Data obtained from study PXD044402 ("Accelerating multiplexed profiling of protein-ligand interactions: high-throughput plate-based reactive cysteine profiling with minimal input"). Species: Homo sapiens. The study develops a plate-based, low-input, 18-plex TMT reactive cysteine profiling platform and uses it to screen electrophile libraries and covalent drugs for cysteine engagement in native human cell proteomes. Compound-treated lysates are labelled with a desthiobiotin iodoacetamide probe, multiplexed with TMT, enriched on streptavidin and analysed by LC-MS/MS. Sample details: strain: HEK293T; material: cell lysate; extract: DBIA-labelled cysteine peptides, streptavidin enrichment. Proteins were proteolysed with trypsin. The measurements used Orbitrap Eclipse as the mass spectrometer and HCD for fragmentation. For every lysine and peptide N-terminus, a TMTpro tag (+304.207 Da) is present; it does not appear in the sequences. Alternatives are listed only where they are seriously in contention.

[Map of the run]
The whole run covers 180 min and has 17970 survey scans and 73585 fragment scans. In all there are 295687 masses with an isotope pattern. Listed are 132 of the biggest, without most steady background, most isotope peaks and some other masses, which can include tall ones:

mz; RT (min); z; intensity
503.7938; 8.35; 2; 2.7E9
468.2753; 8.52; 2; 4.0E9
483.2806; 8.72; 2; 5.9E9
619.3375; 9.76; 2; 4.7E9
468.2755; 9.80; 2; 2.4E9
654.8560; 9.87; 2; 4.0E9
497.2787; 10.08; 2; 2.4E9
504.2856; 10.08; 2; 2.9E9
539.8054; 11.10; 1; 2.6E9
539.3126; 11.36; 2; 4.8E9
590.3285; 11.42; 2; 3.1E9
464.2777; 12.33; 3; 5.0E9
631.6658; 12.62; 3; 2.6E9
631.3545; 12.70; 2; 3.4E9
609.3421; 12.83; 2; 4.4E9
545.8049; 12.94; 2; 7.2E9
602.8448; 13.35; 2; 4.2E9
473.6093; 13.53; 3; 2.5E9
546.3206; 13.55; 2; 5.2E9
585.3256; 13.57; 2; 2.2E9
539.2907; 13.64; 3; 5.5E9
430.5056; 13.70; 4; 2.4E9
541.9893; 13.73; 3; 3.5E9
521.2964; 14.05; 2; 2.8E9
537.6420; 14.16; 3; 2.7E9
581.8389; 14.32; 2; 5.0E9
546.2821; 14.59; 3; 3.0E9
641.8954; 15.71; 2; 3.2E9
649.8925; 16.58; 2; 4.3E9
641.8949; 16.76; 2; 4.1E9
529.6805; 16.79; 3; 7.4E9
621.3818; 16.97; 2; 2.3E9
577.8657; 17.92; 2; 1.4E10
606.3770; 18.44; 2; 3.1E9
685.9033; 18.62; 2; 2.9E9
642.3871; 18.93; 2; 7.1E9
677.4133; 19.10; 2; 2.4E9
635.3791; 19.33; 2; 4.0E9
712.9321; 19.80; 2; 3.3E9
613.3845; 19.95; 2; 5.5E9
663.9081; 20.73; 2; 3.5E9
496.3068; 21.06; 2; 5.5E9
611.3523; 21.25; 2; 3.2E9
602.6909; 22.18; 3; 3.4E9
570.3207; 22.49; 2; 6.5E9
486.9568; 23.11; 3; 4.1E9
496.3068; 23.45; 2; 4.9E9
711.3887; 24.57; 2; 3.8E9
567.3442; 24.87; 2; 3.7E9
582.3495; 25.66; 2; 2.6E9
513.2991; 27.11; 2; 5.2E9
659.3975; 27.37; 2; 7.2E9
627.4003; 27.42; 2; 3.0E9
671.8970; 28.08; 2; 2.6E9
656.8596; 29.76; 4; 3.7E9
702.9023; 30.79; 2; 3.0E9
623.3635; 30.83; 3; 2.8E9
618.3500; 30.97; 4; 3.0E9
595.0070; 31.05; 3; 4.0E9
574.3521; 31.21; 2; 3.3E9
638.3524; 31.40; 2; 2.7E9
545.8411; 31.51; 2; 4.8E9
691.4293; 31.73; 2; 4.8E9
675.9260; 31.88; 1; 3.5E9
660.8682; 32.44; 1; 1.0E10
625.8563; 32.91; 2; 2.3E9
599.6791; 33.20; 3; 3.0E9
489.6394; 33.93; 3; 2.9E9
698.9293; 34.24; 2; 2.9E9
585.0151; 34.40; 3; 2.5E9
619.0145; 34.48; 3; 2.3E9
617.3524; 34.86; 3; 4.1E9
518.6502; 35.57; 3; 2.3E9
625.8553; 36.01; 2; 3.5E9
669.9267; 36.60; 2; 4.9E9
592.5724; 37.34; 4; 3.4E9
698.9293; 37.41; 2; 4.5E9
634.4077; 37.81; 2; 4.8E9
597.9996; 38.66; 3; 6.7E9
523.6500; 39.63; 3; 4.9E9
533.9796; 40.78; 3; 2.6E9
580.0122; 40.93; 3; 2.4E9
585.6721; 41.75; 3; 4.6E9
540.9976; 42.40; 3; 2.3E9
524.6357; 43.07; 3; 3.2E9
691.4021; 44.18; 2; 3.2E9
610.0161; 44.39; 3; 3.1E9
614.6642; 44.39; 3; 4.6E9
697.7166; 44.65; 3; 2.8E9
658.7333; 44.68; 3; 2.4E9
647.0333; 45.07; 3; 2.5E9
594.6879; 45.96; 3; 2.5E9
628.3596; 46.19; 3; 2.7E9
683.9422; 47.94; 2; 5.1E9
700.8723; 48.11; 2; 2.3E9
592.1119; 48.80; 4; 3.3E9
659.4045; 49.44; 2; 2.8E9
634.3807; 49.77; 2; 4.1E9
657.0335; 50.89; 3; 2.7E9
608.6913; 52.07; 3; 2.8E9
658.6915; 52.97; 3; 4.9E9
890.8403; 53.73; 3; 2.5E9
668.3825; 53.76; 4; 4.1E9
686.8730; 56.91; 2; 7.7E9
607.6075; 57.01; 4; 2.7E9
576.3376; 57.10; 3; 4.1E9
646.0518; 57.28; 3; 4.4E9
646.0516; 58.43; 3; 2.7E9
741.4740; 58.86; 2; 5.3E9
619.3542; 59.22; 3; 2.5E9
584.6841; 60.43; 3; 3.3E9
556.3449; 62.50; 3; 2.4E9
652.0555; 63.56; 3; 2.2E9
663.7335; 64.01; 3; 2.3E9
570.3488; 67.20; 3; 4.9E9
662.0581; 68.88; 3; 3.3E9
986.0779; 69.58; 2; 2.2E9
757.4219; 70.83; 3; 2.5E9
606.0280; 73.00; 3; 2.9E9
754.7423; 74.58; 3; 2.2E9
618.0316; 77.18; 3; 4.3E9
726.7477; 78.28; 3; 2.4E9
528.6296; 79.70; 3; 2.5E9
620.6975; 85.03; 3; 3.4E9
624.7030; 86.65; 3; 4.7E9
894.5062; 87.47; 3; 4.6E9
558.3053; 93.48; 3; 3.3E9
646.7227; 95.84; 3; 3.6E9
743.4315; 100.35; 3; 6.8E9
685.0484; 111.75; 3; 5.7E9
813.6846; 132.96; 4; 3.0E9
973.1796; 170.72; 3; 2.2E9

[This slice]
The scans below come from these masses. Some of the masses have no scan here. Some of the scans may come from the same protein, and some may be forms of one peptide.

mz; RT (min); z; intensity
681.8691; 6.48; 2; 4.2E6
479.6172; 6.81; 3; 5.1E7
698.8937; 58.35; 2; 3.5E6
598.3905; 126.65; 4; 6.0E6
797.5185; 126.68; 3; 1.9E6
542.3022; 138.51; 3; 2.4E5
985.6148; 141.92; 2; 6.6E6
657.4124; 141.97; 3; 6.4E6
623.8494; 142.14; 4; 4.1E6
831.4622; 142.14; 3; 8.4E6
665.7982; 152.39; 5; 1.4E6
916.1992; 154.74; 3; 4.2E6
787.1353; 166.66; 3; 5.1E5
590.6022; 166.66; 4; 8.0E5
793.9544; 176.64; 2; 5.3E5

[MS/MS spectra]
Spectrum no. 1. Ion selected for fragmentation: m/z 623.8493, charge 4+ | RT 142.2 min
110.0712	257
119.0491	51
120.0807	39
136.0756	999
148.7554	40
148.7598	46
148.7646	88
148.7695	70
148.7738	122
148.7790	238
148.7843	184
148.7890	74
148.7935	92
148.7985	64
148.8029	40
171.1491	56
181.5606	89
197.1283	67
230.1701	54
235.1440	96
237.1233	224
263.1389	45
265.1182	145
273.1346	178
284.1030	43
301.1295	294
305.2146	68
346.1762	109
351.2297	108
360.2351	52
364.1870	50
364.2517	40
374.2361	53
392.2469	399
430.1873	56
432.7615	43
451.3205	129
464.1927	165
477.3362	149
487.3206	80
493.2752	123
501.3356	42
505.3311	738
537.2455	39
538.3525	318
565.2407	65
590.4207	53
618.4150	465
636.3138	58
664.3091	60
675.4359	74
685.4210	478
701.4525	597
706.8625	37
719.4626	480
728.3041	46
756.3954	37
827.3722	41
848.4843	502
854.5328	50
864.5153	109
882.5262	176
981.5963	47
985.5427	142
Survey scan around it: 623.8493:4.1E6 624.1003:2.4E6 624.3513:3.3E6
Peptide: SIITYVVTYYHYFSK, probability 99%
From: Spectrin beta chain, non-erythrocytic 1 (SPTBN1, Q01082)
Assignments: [(110.0712, "immonium H"), (120.0807, "immonium F"), (136.0756, "immonium Y"), (235.1440, "int. YV-CO"), (237.1233, "int. TY-CO"), (263.1389, "int. YV"), (265.1182, "int. TY"), (273.1346, "int. YH-CO"), (301.1295, "int. YH"), (305.2146, "tag ion"), (346.1762, "int. TYV-H2O"), (364.1870, "int. TYV"), (364.2517, "a1"), (392.2469, "b1"), (451.3205, "y1"), (464.1927, "int. YYH"), (477.3362, "a2"), (487.3206, "b2-H2O"), (493.2752, "y5^2+"), (505.3311, "b2"), (538.3525, "y2"), (565.2407, "int. TYYH"), (590.4207, "a3"), (618.4150, "b3"), (685.4210, "y3"), (701.4525, "b4-H2O"), (706.8625, "y8^2+"), (719.4626, "b4"), (756.3954, "y9^2+"), (848.4843, "y4"), (854.5328, "a5"), (864.5153, "b5-H2O"), (882.5262, "b5"), (981.5963, "b6"), (985.5427, "y5")]

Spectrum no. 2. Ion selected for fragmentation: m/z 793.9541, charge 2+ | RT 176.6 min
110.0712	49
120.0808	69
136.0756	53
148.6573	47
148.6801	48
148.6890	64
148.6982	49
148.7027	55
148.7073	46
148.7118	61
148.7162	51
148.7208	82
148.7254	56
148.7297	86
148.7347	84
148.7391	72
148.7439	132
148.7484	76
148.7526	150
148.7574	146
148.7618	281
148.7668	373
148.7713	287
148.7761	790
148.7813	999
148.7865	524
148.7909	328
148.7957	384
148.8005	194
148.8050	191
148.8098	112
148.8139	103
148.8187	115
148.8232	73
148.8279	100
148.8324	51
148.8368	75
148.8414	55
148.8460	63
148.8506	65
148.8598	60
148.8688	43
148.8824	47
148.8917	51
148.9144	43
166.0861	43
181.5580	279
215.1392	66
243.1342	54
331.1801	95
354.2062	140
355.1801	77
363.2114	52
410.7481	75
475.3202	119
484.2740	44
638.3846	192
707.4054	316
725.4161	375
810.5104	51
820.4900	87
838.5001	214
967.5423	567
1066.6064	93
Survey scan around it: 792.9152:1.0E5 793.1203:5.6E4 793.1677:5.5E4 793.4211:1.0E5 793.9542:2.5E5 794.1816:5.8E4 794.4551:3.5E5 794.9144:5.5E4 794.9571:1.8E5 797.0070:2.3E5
Peptide: GLYSIEVLELF, probability 99%
From: Nucleolar protein 11 (NOL11, Q9H8H0)
Assignments: [(120.0808, "immonium F"), (136.0756, "immonium Y"), (166.0861, "y1"), (475.3202, "b2"), (638.3846, "b3"), (707.4054, "b4-H2O"), (725.4161, "b4"), (810.5104, "a5"), (820.4900, "b5-H2O"), (838.5001, "b5"), (967.5423, "b6"), (1066.6064, "b7")]

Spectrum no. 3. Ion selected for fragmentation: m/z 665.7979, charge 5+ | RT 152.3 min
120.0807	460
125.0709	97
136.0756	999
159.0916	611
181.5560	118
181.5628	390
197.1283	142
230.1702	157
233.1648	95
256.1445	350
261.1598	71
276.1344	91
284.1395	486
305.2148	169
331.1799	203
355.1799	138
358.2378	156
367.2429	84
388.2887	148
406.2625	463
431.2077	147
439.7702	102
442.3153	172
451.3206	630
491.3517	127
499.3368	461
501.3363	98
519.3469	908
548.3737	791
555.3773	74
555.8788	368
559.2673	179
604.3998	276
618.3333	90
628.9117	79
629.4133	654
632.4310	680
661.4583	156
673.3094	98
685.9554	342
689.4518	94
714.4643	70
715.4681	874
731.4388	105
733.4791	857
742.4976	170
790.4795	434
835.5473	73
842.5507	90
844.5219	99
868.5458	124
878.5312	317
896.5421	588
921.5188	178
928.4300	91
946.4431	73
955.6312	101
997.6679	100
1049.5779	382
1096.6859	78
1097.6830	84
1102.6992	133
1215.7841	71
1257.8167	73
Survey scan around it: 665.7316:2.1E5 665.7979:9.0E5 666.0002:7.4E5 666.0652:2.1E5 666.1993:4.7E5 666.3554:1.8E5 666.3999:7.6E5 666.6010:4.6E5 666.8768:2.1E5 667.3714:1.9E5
Peptide: TIITYPWFQNSSVILFLNKK, probability 99%
From: Guanine nucleotide-binding protein subunit alpha-11 (GNA11, P29992) (or a close relative)
Assignments: [(120.0807, "immonium F"), (136.0756, "immonium Y"), (159.0916, "immonium W"), (233.1648, "int. LF-CO"), (256.1445, "int. PW-CO"), (261.1598, "int. LF"), (276.1344, "int. FQ"), (284.1395, "int. PW"), (305.2148, "tag ion"), (406.2625, "b1"), (431.2077, "int. PWF"), (442.3153, "y2^2+"), (451.3206, "y1"), (491.3517, "a2"), (499.3368, "y3^2+"), (501.3363, "b2-H2O"), (519.3469, "b2"), (555.8788, "y4^2+"), (559.2673, "int. PWFQ"), (629.4133, "y5^2+"), (632.4310, "b3"), (673.3094, "int. PWFQN"), (685.9554, "y6^2+"), (715.4681, "b4-H2O"), (733.4791, "b4"), (742.4976, "y7^2+"), (835.5473, "y9^2+"), (868.5458, "a5"), (878.5312, "b5-H2O"), (896.5421, "b5"), (997.6679, "y3"), (1257.8167, "y5")]

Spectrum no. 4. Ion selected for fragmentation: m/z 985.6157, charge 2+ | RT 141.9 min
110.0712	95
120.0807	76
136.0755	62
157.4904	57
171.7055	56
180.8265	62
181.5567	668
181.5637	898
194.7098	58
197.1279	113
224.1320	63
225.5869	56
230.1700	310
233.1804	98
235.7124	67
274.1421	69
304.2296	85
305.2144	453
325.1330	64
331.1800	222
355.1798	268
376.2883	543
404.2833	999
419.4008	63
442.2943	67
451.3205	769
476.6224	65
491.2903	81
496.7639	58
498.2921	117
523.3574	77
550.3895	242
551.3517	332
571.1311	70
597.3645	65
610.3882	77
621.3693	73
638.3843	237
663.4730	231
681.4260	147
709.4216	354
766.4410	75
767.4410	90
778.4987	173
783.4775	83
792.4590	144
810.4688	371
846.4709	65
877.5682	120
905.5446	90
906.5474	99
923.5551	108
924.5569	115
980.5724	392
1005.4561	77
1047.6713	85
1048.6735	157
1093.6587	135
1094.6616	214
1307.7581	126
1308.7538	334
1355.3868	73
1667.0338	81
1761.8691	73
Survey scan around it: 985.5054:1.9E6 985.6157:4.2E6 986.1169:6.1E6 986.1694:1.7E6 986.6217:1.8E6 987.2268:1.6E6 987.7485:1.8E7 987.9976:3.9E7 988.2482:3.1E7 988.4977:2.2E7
Peptide: VFSATLGLVDIVK, probability 99%
From: Poly [ADP-ribose] polymerase 1 (PARP1, P09874)
Assignments: [(120.0807, "immonium F"), (305.2144, "tag ion"), (376.2883, "a1"), (404.2833, "b1"), (451.3205, "y1"), (523.3574, "a2"), (550.3895, "y2"), (551.3517, "b2"), (610.3882, "a3"), (638.3843, "b3"), (663.4730, "y3"), (681.4260, "a4"), (709.4216, "b4"), (778.4987, "y4"), (792.4590, "b5-H2O"), (810.4688, "b5"), (877.5682, "y5"), (905.5446, "b6-H2O"), (906.5474, "b6-H2O isotope"), (923.5551, "b6"), (924.5569, "b6 isotope"), (980.5724, "b7"), (1047.6713, "y7"), (1093.6587, "b8"), (1307.7581, "b10")]

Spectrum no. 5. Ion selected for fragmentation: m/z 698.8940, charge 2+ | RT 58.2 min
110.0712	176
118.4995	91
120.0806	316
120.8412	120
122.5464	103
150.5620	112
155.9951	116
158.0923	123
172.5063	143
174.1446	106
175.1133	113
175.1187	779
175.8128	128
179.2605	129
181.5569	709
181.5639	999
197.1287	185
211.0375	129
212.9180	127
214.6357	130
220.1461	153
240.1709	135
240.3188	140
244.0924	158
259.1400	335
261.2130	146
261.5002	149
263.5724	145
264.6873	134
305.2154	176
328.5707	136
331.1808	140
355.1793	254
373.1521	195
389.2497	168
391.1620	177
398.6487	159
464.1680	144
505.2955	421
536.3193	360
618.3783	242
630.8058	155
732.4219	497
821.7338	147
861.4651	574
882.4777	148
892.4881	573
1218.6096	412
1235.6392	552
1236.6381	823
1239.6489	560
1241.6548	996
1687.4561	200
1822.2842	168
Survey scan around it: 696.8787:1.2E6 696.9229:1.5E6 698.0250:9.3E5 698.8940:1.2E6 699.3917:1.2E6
Peptide: AELNEFLTR, probability 90%
From: Small ribosomal subunit protein uS3 (RPS3, P23396)
Assignments: [(120.0806, "immonium F"), (158.0923, "y1-NH3"), (175.1187, "y1"), (259.1400, "y2-NH3"), (305.2154, "tag ion"), (373.1521, "int. NEF-H2O"), (389.2497, "y3"), (391.1620, "int. NEF"), (505.2955, "b2"), (536.3193, "y4"), (618.3783, "b3"), (732.4219, "b4"), (861.4651, "b5"), (892.4881, "y7")]

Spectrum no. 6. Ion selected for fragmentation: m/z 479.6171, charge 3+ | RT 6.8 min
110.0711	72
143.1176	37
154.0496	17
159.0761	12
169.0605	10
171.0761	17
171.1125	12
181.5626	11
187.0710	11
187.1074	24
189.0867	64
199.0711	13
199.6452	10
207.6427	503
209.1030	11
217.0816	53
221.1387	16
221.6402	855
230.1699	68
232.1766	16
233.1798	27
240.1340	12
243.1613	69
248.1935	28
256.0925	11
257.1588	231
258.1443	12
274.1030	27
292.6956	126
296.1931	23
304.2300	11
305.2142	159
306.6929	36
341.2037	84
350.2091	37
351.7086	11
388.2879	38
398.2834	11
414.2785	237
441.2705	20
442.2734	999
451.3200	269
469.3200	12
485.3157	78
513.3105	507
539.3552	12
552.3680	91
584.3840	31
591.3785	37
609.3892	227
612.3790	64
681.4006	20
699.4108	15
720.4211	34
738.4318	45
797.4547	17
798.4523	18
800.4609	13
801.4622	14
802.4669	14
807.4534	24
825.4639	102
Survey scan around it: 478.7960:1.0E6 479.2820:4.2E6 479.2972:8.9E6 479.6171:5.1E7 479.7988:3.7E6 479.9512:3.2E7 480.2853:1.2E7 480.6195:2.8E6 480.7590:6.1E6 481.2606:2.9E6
Peptide: HAVSEGTK, probability 99%
From: Histone H2B type 3-B (H2BC26, Q8N257) (or a close relative)
Assignments: [(110.0711, "immonium H"), (143.1176, "int. AV-CO"), (159.0761, "int. GT"), (169.0605, "int. EG-H2O"), (171.1125, "int. AV"), (187.0710, "int. EG"), (187.1074, "int. VS"), (189.0867, "int. SE-CO"), (199.0711, "int. SE-H2O"), (217.0816, "int. SE"), (221.6402, "b1^2+"), (240.1340, "int. AVS-H2O"), (256.0925, "int. SEG-H2O"), (257.1588, "b2^2+"), (258.1443, "int. AVS"), (274.1030, "int. SEG"), (296.1931, "y3-H2O^2+"), (305.2142, "tag ion"), (306.6929, "b3^2+"), (341.2037, "b4-H2O^2+"), (350.2091, "b4^2+"), (414.2785, "a1"), (442.2734, "b1"), (451.3200, "y1"), (485.3157, "a2"), (513.3105, "b2"), (552.3680, "y2"), (584.3840, "a3"), (591.3785, "y3-H2O"), (609.3892, "y3"), (612.3790, "b3"), (681.4006, "b4-H2O"), (699.4108, "b4"), (720.4211, "y4-H2O"), (738.4318, "y4"), (807.4534, "y5-H2O"), (825.4639, "y5")]

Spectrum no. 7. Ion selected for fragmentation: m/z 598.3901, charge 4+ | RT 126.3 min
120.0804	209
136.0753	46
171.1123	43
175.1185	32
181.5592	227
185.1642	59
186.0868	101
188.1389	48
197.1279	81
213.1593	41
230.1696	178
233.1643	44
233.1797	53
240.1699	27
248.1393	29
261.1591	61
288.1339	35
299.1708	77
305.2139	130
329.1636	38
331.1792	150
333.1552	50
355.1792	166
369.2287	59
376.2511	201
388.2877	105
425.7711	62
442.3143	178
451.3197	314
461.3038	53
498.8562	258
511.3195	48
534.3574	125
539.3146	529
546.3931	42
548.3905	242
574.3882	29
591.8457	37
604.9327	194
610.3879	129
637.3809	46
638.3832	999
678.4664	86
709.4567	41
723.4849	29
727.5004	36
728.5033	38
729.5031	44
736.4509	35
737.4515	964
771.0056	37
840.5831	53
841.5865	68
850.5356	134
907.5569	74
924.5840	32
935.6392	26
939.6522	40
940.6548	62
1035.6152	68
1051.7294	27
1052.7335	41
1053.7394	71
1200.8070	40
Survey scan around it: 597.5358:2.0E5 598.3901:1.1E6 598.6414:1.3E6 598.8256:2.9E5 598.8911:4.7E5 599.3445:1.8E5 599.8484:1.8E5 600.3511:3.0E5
Peptide: AYVVLGQFLVLKK, probability 99%
From: Barrier-to-autointegration factor (BANF1, O75531)
Assignments: [(120.0804, "immonium F"), (136.0753, "immonium Y"), (171.1123, "int. LG"), (185.1642, "int. VL-CO"), (186.0868, "int. GQ"), (213.1593, "int. VL"), (233.1643, "int. FL-CO"), (261.1591, "int. FL"), (299.1708, "int. LGQ"), (305.2139, "tag ion"), (333.1552, "int. GQF"), (376.2511, "b1"), (442.3143, "y2^2+"), (451.3197, "y1"), (498.8562, "y3^2+"), (511.3195, "a2"), (539.3146, "b2"), (546.3931, "int. LK"), (548.3905, "y4^2+"), (604.9327, "y5^2+"), (610.3879, "a3"), (638.3832, "b3"), (678.4664, "y6^2+"), (709.4567, "a4"), (737.4515, "b4"), (771.0056, "y8^2+"), (850.5356, "b5"), (907.5569, "b6"), (1035.6152, "b7")]

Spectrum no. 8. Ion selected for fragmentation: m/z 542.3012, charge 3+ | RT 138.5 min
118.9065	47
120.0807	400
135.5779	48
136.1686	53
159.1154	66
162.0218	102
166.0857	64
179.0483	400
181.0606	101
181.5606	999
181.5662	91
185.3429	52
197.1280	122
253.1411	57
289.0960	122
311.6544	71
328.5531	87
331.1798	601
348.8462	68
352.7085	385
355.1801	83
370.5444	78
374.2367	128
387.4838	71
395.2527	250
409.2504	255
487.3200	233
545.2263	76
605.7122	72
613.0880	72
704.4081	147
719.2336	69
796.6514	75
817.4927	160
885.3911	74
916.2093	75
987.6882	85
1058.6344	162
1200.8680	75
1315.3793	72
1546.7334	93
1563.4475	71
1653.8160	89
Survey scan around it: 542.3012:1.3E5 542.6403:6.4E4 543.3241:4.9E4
Peptide: no reliable match

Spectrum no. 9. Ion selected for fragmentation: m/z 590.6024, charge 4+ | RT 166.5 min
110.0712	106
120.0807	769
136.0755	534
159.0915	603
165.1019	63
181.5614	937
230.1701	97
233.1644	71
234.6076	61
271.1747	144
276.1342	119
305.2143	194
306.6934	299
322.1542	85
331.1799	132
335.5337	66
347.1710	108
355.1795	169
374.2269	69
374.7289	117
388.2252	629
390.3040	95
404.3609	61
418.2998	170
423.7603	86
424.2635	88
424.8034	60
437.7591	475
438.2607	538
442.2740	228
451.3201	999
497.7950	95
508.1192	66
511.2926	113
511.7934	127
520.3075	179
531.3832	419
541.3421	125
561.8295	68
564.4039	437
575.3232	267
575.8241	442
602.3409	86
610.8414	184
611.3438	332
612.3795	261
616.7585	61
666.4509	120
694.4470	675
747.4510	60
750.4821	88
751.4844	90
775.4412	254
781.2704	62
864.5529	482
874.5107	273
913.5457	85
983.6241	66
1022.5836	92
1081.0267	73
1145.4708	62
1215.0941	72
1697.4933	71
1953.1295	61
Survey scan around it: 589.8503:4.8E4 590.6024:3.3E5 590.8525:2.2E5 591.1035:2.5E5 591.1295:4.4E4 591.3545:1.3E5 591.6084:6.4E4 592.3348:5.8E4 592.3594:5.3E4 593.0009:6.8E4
Peptide: HVAYVFQALIYWIK, probability 99%
From: E3 ubiquitin-protein ligase UBR5 (UBR5, O95071)
Assignments: [(110.0712, "immonium H"), (120.0807, "immonium F"), (136.0755, "immonium Y"), (159.0915, "immonium W"), (271.1747, "b2^2+"), (276.1342, "int. FQ"), (305.2143, "tag ion"), (306.6934, "b3^2+"), (347.1710, "int. FQA"), (388.2252, "b4^2+"), (437.7591, "b5^2+"), (442.2740, "b1"), (451.3201, "y1"), (511.2926, "b6^2+"), (511.7934, "b6^2+ isotope"), (541.3421, "b2"), (564.4039, "y2"), (575.3232, "b7^2+"), (610.8414, "b8^2+"), (612.3795, "b3"), (747.4510, "a4"), (750.4821, "y3"), (775.4412, "b4"), (874.5107, "b5"), (913.5457, "y4")]

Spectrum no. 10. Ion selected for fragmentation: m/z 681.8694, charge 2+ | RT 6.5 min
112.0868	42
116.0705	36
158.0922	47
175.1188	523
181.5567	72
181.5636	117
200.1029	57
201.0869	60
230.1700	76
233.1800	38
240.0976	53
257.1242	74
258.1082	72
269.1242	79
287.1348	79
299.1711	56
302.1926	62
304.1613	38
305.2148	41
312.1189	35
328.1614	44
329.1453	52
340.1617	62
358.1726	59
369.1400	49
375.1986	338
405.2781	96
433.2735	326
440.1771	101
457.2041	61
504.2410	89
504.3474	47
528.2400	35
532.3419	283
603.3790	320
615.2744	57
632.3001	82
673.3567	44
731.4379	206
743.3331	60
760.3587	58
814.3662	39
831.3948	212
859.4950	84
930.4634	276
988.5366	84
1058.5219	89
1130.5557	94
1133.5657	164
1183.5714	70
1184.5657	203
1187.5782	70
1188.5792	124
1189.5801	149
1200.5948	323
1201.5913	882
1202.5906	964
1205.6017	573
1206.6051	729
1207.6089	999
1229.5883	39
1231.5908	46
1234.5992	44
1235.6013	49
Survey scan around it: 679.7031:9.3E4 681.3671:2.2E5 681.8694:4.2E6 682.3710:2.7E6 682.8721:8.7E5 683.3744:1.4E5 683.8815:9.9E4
Peptide: QVAQQEAER, probability 99%
From: Prohibitin 1 (PHB1, P35232)
Assignments: [(112.0868, "immonium R-NH3"), (158.0922, "y1-NH3"), (175.1188, "y1"), (287.1348, "y2-NH3"), (299.1711, "int. VAQ"), (304.1613, "y2"), (305.2148, "tag ion"), (328.1614, "int. AQQ"), (329.1453, "int. QEA"), (358.1726, "y3-NH3"), (375.1986, "y3"), (405.2781, "a1"), (433.2735, "b1"), (457.2041, "int. AQQE"), (504.2410, "y4"), (504.3474, "a2"), (532.3419, "b2"), (603.3790, "b3"), (615.2744, "y5-NH3"), (632.3001, "y5"), (673.3567, "prec-NH3^2+"), (731.4379, "b4"), (743.3331, "y6-NH3"), (760.3587, "y6"), (814.3662, "y7-NH3"), (831.3948, "y7"), (859.4950, "b5"), (930.4634, "y8"), (988.5366, "b6")]

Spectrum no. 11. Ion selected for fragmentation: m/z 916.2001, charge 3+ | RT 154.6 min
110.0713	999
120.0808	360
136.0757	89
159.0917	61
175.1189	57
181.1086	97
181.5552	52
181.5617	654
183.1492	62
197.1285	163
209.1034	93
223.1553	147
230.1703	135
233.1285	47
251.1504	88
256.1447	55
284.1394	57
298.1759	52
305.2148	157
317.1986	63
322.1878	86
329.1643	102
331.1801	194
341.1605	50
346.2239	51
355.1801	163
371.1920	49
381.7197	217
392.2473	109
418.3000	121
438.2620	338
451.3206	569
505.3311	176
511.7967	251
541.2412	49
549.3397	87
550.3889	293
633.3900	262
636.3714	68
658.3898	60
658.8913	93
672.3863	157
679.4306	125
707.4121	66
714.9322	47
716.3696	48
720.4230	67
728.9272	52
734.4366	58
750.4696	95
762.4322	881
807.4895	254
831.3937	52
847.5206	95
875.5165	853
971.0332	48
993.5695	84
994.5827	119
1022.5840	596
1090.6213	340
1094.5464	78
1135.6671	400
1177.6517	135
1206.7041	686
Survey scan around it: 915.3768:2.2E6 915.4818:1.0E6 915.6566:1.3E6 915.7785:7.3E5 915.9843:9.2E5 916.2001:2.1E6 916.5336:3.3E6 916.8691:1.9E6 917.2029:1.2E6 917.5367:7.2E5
Peptide: SLQELFLAHILSPWGAEVK, probability 99%
From: Poly [ADP-ribose] polymerase 1 (PARP1, P09874)
Assignments: [(110.0713, "immonium H"), (120.0808, "immonium F"), (159.0917, "immonium W"), (181.1086, "int. AH-CO"), (209.1034, "int. AH"), (223.1553, "int. HI-CO"), (251.1504, "int. HI"), (256.1447, "int. PW-CO"), (284.1394, "int. PW"), (298.1759, "int. LSP"), (305.2148, "tag ion"), (322.1878, "int. LAH"), (341.1605, "int. PWG"), (371.1920, "int. LQE"), (392.2473, "b1"), (451.3206, "y1"), (505.3311, "b2"), (541.2412, "int. PWGAE"), (550.3889, "y2"), (633.3900, "b3"), (672.3863, "b9^2+"), (679.4306, "y3"), (728.9272, "b10^2+"), (734.4366, "a4"), (750.4696, "y4"), (762.4322, "b4"), (807.4895, "y5"), (847.5206, "a5"), (875.5165, "b5"), (993.5695, "y6"), (994.5827, "a6"), (1022.5840, "b6"), (1090.6213, "y7"), (1135.6671, "b7"), (1177.6517, "y8"), (1206.7041, "b8")]

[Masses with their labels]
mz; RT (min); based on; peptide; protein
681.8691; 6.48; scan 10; QVAQQEAER; PHB1
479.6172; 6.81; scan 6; HAVSEGTK; H2BC26 (or a close relative)
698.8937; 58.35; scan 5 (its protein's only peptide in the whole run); AELNEFLTR; RPS3 (rests on one peptide)
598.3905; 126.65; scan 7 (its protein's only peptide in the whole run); AYVVLGQFLVLKK; BANF1 (rests on one peptide)
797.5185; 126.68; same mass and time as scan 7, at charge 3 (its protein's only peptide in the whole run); AYVVLGQFLVLKK; BANF1 (rests on one peptide)
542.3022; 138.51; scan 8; no label; -
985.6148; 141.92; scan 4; VFSATLGLVDIVK; PARP1
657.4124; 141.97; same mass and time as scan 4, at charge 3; VFSATLGLVDIVK; PARP1
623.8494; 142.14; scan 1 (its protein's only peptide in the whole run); SIITYVVTYYHYFSK; SPTBN1 (rests on one peptide)
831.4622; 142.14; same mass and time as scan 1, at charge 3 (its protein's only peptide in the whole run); SIITYVVTYYHYFSK; SPTBN1 (rests on one peptide)
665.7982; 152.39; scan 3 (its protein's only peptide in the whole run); TIITYPWFQNSSVILFLNKK; GNA11 (or a close relative) (rests on one peptide)
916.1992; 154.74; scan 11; SLQELFLAHILSPWGAEVK; PARP1
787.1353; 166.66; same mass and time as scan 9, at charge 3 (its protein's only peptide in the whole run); HVAYVFQALIYWIK; UBR5 (rests on one peptide)
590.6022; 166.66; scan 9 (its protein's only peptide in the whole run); HVAYVFQALIYWIK; UBR5 (rests on one peptide)
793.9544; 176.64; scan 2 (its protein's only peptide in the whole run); GLYSIEVLELF; NOL11 (rests on one peptide)

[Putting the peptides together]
- Scans 4 and 11: 2 peptides of Poly [ADP-ribose] polymerase 1 (PARP1, P09874). These scans cover residues 468-486 and 552-564 of its 1014 residues.